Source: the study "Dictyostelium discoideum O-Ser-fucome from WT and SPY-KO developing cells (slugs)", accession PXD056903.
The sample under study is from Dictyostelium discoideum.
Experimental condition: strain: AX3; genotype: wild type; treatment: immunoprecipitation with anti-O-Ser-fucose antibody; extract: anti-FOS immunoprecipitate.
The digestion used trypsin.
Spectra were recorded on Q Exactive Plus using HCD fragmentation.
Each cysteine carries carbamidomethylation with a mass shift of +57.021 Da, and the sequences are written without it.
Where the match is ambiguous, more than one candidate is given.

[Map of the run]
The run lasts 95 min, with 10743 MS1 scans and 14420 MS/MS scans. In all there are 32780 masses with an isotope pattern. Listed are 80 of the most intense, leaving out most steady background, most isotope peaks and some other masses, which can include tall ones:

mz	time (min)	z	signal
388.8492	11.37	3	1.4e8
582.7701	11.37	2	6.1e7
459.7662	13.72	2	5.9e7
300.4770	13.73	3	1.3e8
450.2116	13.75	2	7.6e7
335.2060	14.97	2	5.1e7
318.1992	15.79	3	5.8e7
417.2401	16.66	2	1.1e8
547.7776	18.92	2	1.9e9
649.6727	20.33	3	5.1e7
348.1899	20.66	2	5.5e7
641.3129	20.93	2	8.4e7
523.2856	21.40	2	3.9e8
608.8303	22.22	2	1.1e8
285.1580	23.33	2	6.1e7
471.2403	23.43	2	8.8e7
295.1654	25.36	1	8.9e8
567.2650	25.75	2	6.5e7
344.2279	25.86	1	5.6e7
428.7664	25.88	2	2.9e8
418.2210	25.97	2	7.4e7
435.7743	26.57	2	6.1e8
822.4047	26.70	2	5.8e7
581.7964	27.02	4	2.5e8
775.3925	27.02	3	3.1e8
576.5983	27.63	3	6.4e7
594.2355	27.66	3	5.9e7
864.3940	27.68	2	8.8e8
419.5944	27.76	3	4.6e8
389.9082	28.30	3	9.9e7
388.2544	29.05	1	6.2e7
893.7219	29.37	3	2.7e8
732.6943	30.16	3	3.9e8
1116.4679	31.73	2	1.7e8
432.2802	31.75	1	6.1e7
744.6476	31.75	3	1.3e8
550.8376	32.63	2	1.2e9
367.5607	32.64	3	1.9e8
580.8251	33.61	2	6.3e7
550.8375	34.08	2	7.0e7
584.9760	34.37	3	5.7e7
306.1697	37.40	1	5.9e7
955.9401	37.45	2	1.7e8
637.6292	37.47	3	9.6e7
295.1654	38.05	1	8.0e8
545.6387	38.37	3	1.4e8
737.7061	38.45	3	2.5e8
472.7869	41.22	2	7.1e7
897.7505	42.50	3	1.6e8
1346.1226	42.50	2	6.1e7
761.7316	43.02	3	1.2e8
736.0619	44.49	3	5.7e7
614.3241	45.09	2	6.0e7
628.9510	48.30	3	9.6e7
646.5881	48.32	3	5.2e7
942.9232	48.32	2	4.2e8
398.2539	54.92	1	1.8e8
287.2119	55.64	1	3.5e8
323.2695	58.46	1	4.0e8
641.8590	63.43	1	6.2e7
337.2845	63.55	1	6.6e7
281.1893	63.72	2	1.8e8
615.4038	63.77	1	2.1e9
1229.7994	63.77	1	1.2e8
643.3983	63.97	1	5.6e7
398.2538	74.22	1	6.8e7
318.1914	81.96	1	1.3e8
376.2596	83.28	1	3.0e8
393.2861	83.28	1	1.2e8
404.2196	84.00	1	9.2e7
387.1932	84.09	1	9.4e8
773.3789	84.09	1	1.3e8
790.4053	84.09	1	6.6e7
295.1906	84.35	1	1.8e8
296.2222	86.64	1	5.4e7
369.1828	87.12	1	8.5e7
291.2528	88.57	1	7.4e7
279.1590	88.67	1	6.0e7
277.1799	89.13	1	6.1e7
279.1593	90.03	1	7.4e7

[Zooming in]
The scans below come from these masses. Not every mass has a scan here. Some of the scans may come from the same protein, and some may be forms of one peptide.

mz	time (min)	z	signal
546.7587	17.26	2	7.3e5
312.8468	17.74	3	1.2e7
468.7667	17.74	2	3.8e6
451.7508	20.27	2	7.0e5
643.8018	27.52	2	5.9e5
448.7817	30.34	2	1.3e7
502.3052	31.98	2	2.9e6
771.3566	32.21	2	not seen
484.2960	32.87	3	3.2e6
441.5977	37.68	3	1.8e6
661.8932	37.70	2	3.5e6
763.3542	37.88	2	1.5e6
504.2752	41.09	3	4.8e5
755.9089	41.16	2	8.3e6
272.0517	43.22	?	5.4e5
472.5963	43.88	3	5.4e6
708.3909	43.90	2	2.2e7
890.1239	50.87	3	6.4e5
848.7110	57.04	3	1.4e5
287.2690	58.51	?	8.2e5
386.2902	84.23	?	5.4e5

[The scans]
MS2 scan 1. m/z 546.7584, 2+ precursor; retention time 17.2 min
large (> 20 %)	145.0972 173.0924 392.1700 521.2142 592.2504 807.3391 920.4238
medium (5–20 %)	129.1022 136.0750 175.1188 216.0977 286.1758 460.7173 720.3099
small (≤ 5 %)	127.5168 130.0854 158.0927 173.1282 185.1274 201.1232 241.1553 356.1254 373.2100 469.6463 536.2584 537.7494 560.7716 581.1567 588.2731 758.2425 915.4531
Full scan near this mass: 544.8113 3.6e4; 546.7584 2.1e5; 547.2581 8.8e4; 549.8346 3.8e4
Plausible peptides:
- TAISQAEGCR (0.99)
Peak labels:
145.0972	a2
158.0927	y1-NH3
173.0924	b2
173.1282	int. IS-CO
175.1188	y1
185.1274	int. AI
201.1232	int. IS
216.0977	int. SQ
286.1758	b3
373.2100	b4
392.1700	y3
460.7173	y8++
521.2142	y4
537.7494	parent-H2O++
592.2504	y5
720.3099	y6
807.3391	y7
920.4238	y8

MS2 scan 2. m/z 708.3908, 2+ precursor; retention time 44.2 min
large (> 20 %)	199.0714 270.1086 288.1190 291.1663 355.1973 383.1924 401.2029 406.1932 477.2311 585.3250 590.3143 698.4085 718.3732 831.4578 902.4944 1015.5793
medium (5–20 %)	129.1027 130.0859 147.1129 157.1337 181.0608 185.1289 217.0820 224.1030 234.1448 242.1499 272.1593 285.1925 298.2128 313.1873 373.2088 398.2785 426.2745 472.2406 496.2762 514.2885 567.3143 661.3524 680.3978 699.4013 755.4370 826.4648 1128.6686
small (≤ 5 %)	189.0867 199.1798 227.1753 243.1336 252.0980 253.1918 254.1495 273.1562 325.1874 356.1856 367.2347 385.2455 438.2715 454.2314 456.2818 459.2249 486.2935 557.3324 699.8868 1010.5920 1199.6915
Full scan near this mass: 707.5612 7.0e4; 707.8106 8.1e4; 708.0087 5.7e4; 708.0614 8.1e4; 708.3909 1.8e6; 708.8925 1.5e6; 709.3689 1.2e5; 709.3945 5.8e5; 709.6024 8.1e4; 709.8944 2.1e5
Plausible peptides:
- ESAILALGAIADGSK (0.99)
Peak labels:
129.1027	y1-H2O
130.0859	y1-NH3
147.1129	y1
157.1337	int. AI-CO
185.1289	int. AI
189.0867	a2
199.0714	b2-H2O
199.1798	int. IL-CO
217.0820	b2
227.1753	int. IL
234.1448	y2
242.1499	int. ALG
254.1495	int. SAI-H2O
270.1086	b3-H2O
272.1593	int. SAI
273.1562	y3-H2O
288.1190	b3
291.1663	y3
298.2128	int. AIL
313.1873	int. ALGA
373.2088	a4
383.1924	b4-H2O
385.2455	int. SAIL
401.2029	b4
406.1932	y4
459.2249	y5-H2O
477.2311	y5
486.2935	a5
496.2762	b5-H2O
514.2885	b5
557.3324	a6
567.3143	b6-H2O
585.3250	b6
590.3143	y6
661.3524	y7
680.3978	b7-H2O
698.4085	b7
718.3732	y8
755.4370	b8
826.4648	b9
831.4578	y9
902.4944	y10
1010.5920	b11
1015.5793	y11
1128.6686	y12
1199.6915	y13

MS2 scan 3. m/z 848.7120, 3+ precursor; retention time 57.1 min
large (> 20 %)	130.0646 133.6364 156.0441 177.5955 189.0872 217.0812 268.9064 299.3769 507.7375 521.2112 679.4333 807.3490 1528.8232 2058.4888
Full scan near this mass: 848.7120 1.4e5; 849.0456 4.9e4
Plausible peptides:
- SEEVALEACEFWTAISQAEGCR isolated at M+1 (0.60)
- something else (0.40)
Peak labels:
189.0872	a2
217.0812	b2
521.2112	y4
807.3490	y7

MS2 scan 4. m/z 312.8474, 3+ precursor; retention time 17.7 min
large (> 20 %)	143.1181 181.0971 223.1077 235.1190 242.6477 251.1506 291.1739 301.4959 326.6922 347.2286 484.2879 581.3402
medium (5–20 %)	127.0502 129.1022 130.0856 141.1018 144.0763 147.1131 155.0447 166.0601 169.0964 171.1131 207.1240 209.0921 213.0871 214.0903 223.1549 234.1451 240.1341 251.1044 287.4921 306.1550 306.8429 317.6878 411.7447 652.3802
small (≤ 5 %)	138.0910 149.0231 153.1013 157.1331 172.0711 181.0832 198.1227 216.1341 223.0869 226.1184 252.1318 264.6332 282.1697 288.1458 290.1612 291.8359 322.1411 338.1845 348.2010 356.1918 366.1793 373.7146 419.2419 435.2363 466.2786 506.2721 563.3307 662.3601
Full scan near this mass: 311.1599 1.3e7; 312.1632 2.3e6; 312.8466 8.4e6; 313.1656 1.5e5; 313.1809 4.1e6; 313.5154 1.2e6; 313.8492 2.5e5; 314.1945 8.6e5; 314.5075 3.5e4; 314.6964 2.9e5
Plausible peptides:
- NGLAPHLSK (0.99)
Peak labels:
129.1022	y1-H2O
130.0856	y1-NH3
141.1018	int. AP-CO
143.1181	int. GL-CO
144.0763	a2
147.1131	y1
155.0447	b2-NH3
169.0964	int. AP
171.1131	int. GL
172.0711	b2
207.1240	int. PH-CO
216.1341	y2-H2O
223.1549	int. HL-CO
234.1451	y2
235.1190	int. PH
242.6477	y4++
251.1506	int. HL
282.1697	y5-H2O++
291.1739	y5++
306.1550	int. APH
306.8429	parent-H2O+++
317.6878	y6-H2O++
326.6922	y6++
338.1845	b4-H2O
347.2286	y3
348.2010	int. PHL
356.1918	b4
411.7447	y8++
419.2419	int. LAPH
435.2363	b5-H2O
466.2786	y4-H2O
484.2879	y4
563.3307	y5-H2O
581.3402	y5
652.3802	y6

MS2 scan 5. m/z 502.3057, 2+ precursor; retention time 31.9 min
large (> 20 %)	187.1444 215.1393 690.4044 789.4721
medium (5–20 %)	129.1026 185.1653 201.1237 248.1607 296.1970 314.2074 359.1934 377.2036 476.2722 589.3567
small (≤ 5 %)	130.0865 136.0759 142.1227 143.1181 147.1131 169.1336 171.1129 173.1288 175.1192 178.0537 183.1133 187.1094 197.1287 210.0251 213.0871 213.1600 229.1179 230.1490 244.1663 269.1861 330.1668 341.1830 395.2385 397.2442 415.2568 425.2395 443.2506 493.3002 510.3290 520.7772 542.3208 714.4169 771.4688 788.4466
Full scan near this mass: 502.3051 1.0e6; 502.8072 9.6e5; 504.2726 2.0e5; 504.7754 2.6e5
Plausible peptides:
- TLVTLVETK (0.99)
Peak labels:
129.1026	y1-H2O
130.0865	y1-NH3
147.1131	y1
173.1288	int. VT-CO
183.1133	int. VT-H2O
185.1653	int. LV-CO
187.1444	a2
197.1287	b2-H2O
201.1237	int. VT
213.1600	int. LV
215.1393	b2
229.1179	int. VE
230.1490	y2-H2O
248.1607	y2
296.1970	b3-H2O
314.2074	b3
330.1668	int. VET
359.1934	y3-H2O
377.2036	y3
395.2385	y7++
397.2442	b4-H2O
415.2568	b4
443.2506	int. TLVE
476.2722	y4
493.3002	parent-H2O++
510.3290	b5-H2O
589.3567	y5
690.4044	y6
771.4688	y7-H2O
789.4721	y7

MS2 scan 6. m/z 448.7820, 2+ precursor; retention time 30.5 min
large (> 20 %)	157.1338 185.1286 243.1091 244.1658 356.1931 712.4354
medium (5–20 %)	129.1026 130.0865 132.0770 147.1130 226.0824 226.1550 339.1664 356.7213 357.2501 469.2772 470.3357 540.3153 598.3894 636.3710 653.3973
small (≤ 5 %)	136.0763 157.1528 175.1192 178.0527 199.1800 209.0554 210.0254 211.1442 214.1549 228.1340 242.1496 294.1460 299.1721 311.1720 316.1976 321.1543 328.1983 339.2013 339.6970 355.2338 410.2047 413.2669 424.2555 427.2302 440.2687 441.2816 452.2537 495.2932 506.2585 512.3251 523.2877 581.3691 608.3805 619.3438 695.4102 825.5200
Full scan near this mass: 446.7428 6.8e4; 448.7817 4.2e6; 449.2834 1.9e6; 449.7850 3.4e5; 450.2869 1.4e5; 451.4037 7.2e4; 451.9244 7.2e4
Plausible peptides:
- ALNQLIPK (0.99)
Peak labels:
129.1026	y1-H2O
130.0865	y1-NH3
147.1130	y1
157.1338	a2
185.1286	b2
211.1442	int. IP
214.1549	int. QL-CO
226.1550	y2-H2O
228.1340	int. LN
242.1496	int. QL
243.1091	int. NQ
244.1658	y2
299.1721	b3
355.2338	int. QLI
356.1931	int. LNQ
356.7213	y6++
357.2501	y3
410.2047	b4-NH3
413.2669	y7++
427.2302	b4
440.2687	parent-NH3++
469.2772	int. LNQL
470.3357	y4
523.2877	b5-NH3
540.3153	b5
581.3691	y5-NH3
598.3894	y5
636.3710	b6-NH3
653.3973	b6
695.4102	y6-NH3
712.4354	y6
825.5200	y7

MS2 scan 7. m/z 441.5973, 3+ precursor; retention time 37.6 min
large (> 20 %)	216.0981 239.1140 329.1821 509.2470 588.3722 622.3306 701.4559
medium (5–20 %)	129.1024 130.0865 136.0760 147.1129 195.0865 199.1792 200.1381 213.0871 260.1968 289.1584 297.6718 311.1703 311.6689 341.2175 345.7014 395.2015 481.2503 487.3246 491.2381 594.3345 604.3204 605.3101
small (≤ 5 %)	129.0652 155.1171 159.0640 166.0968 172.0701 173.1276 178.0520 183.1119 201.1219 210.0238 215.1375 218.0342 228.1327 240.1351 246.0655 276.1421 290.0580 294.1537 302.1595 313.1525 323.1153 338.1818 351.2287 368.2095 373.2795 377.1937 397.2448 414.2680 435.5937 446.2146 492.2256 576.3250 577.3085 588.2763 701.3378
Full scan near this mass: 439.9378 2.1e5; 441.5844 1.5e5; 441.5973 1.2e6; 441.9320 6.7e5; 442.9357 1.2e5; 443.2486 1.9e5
Plausible peptides:
- HTVGNIITNLIK (0.99)
Peak labels:
129.1024	y1-H2O
130.0865	y1-NH3
147.1129	y1
172.0701	int. GN
173.1276	int. TV-CO
183.1119	int. TV-H2O
200.1381	int. NI-CO
201.1219	int. TV
215.1375	int. IT
216.0981	int. TN
228.1327	int. NI
239.1140	b2
260.1968	y2
311.1703	int. ITN-H2O
311.6689	b6++
329.1821	int. ITN
338.1818	b3
341.2175	int. NII
351.2287	y6++
368.2095	b7++
373.2795	y3
377.1937	b4-H2O
395.2015	b4
435.5937	parent-H2O+++
481.2503	a5
487.3246	y4
491.2381	b5-H2O
509.2470	b5
588.3722	y5
594.3345	a6
604.3204	b6-H2O
605.3101	b6-NH3
622.3306	b6
701.4559	y6

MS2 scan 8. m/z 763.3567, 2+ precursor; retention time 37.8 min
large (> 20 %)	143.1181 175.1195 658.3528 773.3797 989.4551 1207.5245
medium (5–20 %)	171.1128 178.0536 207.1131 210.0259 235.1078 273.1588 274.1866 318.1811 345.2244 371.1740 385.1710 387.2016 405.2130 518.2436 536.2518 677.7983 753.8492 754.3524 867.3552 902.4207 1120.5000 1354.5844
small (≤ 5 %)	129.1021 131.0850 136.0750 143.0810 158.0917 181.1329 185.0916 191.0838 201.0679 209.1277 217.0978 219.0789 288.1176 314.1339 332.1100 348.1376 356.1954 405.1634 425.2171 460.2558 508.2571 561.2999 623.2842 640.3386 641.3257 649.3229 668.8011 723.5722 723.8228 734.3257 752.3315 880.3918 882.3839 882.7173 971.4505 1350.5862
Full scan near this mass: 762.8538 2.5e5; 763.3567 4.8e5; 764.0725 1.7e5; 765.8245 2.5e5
Plausible peptides:
- GIFSMSEDPSEAVR isolated at M+1 (0.99)
Peak labels:
143.1181	a2
158.0917	y1-NH3
171.1128	b2
175.1195	y1
185.0916	int. PS
191.0838	int. SM-CO
201.0679	int. SM-H2O
207.1131	int. FS-CO
217.0978	int. FS-H2O
219.0789	int. SM
235.1078	int. FS
274.1866	y2
288.1176	int. SEA
314.1339	int. PSE
318.1811	b3
332.1100	int. SED
345.2244	y3
385.1710	int. PSEA
387.2016	b4-H2O
405.2130	b4
508.2571	a5
518.2436	b5-H2O
536.2518	b5
561.2999	y5
623.2842	b6
640.3386	y6-H2O
641.3257	y6-NH3
658.3528	y6
668.8011	y12-H2O++
677.7983	y12++
734.3257	b7-H2O
752.3315	b7
753.8492	parent-H2O++
754.3524	parent-H2O++ isotope
773.3797	y7
867.3552	b8
902.4207	y8
971.4505	y9-H2O
989.4551	y9
1120.5000	y10
1207.5245	y11
1350.5862	b13
1354.5844	y12

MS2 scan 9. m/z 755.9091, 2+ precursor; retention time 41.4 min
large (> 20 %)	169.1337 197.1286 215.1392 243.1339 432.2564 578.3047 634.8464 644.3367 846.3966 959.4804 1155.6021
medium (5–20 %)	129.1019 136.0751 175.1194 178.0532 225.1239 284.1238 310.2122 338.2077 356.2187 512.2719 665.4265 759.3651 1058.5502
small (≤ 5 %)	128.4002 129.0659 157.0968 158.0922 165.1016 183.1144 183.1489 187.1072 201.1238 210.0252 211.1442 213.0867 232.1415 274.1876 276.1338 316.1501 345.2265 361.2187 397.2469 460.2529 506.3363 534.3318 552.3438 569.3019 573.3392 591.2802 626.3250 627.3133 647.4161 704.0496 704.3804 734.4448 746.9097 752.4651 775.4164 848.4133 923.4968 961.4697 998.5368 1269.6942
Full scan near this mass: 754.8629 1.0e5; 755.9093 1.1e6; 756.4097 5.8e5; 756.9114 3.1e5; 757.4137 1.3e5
Plausible peptides:
- EILPVLSDPDASVR (0.99)
Peak labels:
158.0922	y1-NH3
169.1337	int. PV-CO
175.1194	y1
183.1144	int. LS-H2O
183.1489	int. LP-CO
187.1072	int. SV
197.1286	int. PV
201.1238	int. LS
211.1442	int. LP
213.0867	int. DP
215.1392	a2
225.1239	b2-H2O
243.1339	b2
274.1876	y2
284.1238	int. PDA
310.2122	int. LPV
316.1501	int. LSD
338.2077	b3-H2O
356.2187	b3
361.2187	y3
397.2469	int. PVLS
432.2564	y4
512.2719	int. PVLSD
534.3318	b5-H2O
552.3438	b5
569.3019	y11-H2O++
578.3047	y11++
626.3250	y6-H2O
627.3133	y6-NH3
634.8464	y12++
644.3367	y6
647.4161	b6-H2O
665.4265	b6
734.4448	b7-H2O
746.9097	parent-H2O++
759.3651	y7
846.3966	y8
959.4804	y9
1058.5502	y10
1155.6021	y11

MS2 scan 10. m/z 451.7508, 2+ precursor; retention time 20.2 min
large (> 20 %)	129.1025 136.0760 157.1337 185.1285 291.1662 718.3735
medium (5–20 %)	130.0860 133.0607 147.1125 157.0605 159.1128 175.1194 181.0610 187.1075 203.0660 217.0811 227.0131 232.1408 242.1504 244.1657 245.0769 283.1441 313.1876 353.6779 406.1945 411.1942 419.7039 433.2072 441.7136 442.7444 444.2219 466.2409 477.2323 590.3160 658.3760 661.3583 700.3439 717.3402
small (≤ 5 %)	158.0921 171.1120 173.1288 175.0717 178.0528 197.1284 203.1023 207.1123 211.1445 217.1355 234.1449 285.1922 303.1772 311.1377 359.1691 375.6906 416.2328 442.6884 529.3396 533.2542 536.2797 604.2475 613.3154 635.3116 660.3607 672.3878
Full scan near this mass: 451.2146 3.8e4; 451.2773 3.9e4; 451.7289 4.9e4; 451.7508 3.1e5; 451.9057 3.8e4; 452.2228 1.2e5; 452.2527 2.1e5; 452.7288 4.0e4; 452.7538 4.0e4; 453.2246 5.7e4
Compared with scan 2, this peptide measures about 513.28 Da lighter. Shared peaks include scan 2's y1, y2, y3, y4, y5, y6, y7 and y8. Moved by the same mass: that scan's b7 to 185.1285 (b2 here), b8 to 242.1504 (b3 here), b9 to 313.1876 (b4 here).
Plausible peptides:
- ALGAIADGSK (0.99)
Peak labels:
129.1025	y1-H2O
130.0860	y1-NH3
147.1125	y1
157.1337	a2
171.1120	int. LG
185.1285	b2
234.1449	y2
242.1504	b3
285.1922	a4
291.1662	y3
313.1876	b4
406.1945	y4
416.2328	y9++
442.7444	parent-H2O++
477.2323	y5
590.3160	y6
661.3583	y7
718.3735	y8

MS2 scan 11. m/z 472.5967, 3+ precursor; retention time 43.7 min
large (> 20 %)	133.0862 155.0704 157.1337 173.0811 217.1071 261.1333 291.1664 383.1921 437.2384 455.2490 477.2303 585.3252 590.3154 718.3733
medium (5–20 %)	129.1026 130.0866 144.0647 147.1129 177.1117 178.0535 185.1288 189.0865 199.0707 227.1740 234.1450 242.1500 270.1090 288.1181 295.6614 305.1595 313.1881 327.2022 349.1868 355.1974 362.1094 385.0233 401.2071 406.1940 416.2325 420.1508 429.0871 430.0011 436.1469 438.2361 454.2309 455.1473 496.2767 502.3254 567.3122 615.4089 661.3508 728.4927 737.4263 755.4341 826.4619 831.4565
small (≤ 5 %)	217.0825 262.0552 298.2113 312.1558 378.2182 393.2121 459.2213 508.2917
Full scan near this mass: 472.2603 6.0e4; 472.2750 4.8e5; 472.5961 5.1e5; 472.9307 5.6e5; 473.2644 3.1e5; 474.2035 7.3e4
Same neutral mass as scan 2, in a different charge state and at about the same time. The peaks in common include that scan's y2, y3, y4, y5, y6, y7, y8 and y9.
Plausible peptides:
- ESAILALGAIADGSK (0.99)
Peak labels:
129.1026	y1-H2O
130.0866	y1-NH3
147.1129	y1
157.1337	int. AI-CO
185.1288	int. AI
189.0865	a2
199.0707	b2-H2O
217.0825	b2
227.1740	int. IL
234.1450	y2
242.1500	int. ALG
270.1090	b3-H2O
288.1181	b3
291.1664	y3
295.6614	y6++
298.2113	int. AIL
313.1881	int. ALGA
383.1921	b4-H2O
401.2071	b4
406.1940	y4
416.2325	y9++
459.2213	y5-H2O
477.2303	y5
496.2767	b5-H2O
508.2917	y11++
567.3122	b6-H2O
585.3252	b6
590.3154	y6
661.3508	y7
718.3733	y8
737.4263	b8-H2O
755.4341	b8
826.4619	b9
831.4565	y9

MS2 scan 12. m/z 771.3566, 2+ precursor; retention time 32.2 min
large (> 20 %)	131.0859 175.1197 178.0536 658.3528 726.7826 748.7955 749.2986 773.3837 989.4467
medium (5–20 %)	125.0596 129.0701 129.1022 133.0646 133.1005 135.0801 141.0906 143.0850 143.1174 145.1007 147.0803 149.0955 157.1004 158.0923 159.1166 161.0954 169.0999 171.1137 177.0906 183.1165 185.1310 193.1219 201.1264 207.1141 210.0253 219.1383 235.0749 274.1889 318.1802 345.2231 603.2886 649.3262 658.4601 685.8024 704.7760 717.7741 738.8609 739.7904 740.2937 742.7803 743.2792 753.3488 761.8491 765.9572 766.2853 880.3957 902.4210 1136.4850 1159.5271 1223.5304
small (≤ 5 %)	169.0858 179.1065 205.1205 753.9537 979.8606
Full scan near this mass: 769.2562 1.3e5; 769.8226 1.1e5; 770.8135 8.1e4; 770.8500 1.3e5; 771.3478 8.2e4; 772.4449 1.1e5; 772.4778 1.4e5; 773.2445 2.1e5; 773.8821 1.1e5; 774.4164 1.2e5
Plausible peptides:
- GIFSM(ox)SEDPSEAVR isolated at M+1 (0.90)
Peak labels:
143.1174	a2
158.0923	y1-NH3
171.1137	b2
175.1197	y1
274.1889	y2
318.1802	b3
345.2231	y3
658.3528	y6
685.8024	y12++
761.8491	parent-H2O++
773.3837	y7
902.4210	y8
989.4467	y9
1136.4850	y10
1159.5271	y11-CH4SO
1223.5304	y11

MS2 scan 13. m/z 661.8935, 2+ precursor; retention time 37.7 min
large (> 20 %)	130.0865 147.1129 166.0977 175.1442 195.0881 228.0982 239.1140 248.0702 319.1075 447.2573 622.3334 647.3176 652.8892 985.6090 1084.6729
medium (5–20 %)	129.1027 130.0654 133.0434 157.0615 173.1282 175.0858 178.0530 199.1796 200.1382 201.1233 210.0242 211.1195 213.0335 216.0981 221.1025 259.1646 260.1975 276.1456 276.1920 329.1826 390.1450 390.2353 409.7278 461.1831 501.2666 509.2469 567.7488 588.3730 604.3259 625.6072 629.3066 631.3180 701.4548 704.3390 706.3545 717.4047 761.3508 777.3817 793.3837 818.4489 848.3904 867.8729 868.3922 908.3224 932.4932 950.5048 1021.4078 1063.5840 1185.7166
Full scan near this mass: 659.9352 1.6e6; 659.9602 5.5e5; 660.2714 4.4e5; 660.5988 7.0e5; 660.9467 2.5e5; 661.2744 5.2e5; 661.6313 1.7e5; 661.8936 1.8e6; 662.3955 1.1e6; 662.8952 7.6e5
Same neutral mass as scan 7, at another charge and at about the same time. Recurring here: scan 7's b2, b5, b6, y1, y2, y5 and y6.
Plausible peptides:
- HTVGNIITNLIK (0.99)
Peak labels:
129.1027	y1-H2O
130.0865	y1-NH3
147.1129	y1
173.1282	int. TV-CO
201.1233	int. TV
211.1195	a2
216.0981	int. TN
221.1025	b2-H2O
239.1140	b2
260.1975	y2
329.1826	int. ITN
409.7278	b8-H2O++
509.2469	b5
588.3730	y5
604.3259	b6-H2O
622.3334	b6
652.8892	parent-H2O++
701.4548	y6
717.4047	b7-H2O
818.4489	b8-H2O
932.4932	b9-H2O
950.5048	b9
985.6090	y9
1063.5840	b10
1084.6729	y10
1185.7166	y11

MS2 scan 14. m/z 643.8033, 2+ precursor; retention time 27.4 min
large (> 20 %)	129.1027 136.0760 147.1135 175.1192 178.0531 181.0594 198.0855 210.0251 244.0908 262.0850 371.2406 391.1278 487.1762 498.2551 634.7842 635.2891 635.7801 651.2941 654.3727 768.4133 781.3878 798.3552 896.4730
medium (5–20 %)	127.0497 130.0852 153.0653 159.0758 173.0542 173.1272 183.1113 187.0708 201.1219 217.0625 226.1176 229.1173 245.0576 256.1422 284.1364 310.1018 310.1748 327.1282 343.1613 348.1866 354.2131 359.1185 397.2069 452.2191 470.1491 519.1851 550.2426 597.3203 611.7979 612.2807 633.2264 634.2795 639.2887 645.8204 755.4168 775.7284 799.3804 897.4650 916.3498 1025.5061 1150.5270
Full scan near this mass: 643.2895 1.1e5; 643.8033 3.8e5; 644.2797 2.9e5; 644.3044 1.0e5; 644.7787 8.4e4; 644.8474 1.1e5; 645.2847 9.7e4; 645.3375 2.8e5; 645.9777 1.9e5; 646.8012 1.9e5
Plausible peptides:
- M(ox)NEQNPWPVR (0.99)
Peak labels:
175.1192	y1
198.0855	b2-CH4SO
245.0576	b2-NH3
262.0850	b2
327.1282	b3-CH4SO
354.2131	y3-NH3
371.2406	y3
391.1278	b3
519.1851	b4
611.7979	parent-CH4SO++
633.2264	b5
634.7842	parent-H2O++
635.2891	parent-NH3++
654.3727	y5
768.4133	y6
896.4730	y7
916.3498	b7
1025.5061	y8
Likely interfering peptide: LDNM(ox)FTSDSNK, 2+, precursor 644.28. Ions: y1 147.1135, b2 229.1173, b3 343.1613, y3 348.1866, y5 550.2426, y6 651.2941

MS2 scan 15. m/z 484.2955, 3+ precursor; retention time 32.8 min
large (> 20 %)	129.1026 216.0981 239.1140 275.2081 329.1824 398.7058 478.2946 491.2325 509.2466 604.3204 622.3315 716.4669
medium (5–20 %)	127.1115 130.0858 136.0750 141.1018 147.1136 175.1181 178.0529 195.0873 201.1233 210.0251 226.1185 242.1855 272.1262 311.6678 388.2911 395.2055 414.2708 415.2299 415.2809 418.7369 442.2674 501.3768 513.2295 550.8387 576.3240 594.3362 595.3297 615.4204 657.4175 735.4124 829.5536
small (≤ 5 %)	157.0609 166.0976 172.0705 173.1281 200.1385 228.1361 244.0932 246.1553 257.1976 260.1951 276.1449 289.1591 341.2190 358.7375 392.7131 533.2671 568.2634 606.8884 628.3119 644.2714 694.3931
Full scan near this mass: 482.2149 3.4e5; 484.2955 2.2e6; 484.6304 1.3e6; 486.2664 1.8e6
Compared with scan 13, this peptide measures about 128.09 Da heavier. The peaks in common include that scan's b2, b5, b6 and y1. Moved by the same mass: that scan's y2 to 388.2911 (y3 here), y5 to 716.4669 (y6 here), y6 to 829.5536 (y7 here).
Plausible peptides:
- HTVGNIITNLIKK (0.99)
Peak labels:
129.1026	y1-H2O
130.0858	y1-NH3
147.1136	y1
172.0705	int. GN
173.1281	int. TV-CO
200.1385	int. NI-CO
201.1233	int. TV
216.0981	int. TN
228.1361	int. NI
239.1140	b2
242.1855	int. IK
257.1976	y2-H2O
275.2081	y2
311.6678	b6++
329.1824	int. ITN
341.2190	int. NII
358.7375	y6++
388.2911	y3
395.2055	b4
415.2809	y7++
418.7369	b8++
442.2674	int. NIIT
478.2946	parent-H2O+++
491.2325	b5-H2O
501.3768	y4
509.2466	b5
594.3362	a6
604.3204	b6-H2O
606.8884	y11++
615.4204	y5
622.3315	b6
657.4175	y12++
716.4669	y6
735.4124	b7
829.5536	y7

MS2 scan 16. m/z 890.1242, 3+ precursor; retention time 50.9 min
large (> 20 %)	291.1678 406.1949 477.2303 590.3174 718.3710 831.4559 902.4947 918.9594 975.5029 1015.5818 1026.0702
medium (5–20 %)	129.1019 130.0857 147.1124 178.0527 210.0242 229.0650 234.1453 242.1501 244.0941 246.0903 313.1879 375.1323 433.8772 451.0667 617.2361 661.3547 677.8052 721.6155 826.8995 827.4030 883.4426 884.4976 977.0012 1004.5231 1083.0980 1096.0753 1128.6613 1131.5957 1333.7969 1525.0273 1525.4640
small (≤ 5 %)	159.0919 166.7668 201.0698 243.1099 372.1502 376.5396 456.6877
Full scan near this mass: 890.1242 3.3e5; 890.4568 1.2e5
Plausible peptides:
- MNEQNPWPVRESAILALGAIADGSK isolated at M+1 (0.99)
Peak labels:
129.1019	y1-H2O
130.0857	y1-NH3
147.1124	y1
159.0919	imm. W
229.0650	b2-NH3
234.1453	y2
242.1501	int. ALG
243.1099	int. QN
244.0941	int. NE
246.0903	b2
291.1678	y3
313.1879	int. ALGA
372.1502	int. NEQ
375.1323	b3
406.1949	y4
477.2303	y5
590.3174	y6
617.2361	b5
661.3547	y7
718.3710	y8
826.8995	b14++
827.4030	b14++ isotope
831.4559	y9
883.4426	b15++
884.4976	y18++
902.4947	y10
918.9594	b16++
975.5029	b17++
1015.5818	y11
1026.0702	y20++
1083.0980	y21++
1096.0753	b20++
1128.6613	y12
1131.5957	b21++

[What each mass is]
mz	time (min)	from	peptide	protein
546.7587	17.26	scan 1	TAISQAEGCR	tnpo
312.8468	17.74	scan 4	NGLAPHLSK	tnpo
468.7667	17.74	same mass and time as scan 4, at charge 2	NGLAPHLSK	tnpo
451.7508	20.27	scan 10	ALGAIADGSK	tnpo
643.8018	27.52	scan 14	M(ox)NEQNPWPVR	tnpo
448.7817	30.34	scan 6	ALNQLIPK	tnpo
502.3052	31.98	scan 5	TLVTLVETK	tnpo
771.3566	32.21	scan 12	GIFSM(ox)SEDPSEAVR isolated at M+1	tnpo
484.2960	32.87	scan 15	HTVGNIITNLIKK	tnpo
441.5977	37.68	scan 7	HTVGNIITNLIK	tnpo
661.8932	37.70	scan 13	HTVGNIITNLIK	tnpo
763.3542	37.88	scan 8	GIFSMSEDPSEAVR isolated at M+1	tnpo
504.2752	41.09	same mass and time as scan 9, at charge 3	EILPVLSDPDASVR	tnpo
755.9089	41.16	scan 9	EILPVLSDPDASVR	tnpo
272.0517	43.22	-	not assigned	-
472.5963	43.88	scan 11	ESAILALGAIADGSK	tnpo
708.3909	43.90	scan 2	ESAILALGAIADGSK	tnpo
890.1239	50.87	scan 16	MNEQNPWPVRESAILALGAIADGSK isolated at M+1	tnpo
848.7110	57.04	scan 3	SEEVALEACEFWTAISQAEGCR isolated at M+1 (uncertain)	tnpo, if the peptide is right
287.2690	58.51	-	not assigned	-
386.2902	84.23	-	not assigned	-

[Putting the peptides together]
- Scans 1, 2, 4, 5, 6, 7, 8, 9, 10, 11, 12, 13, 14, 15 and 16: 12 peptides of Transportin (tnpo, Q55CQ7). These scans cover residues 92-118, 169-176, 217-230, 236-244, 279-288 and 439-472 of its 931 residues. Scan 3 may belong here too.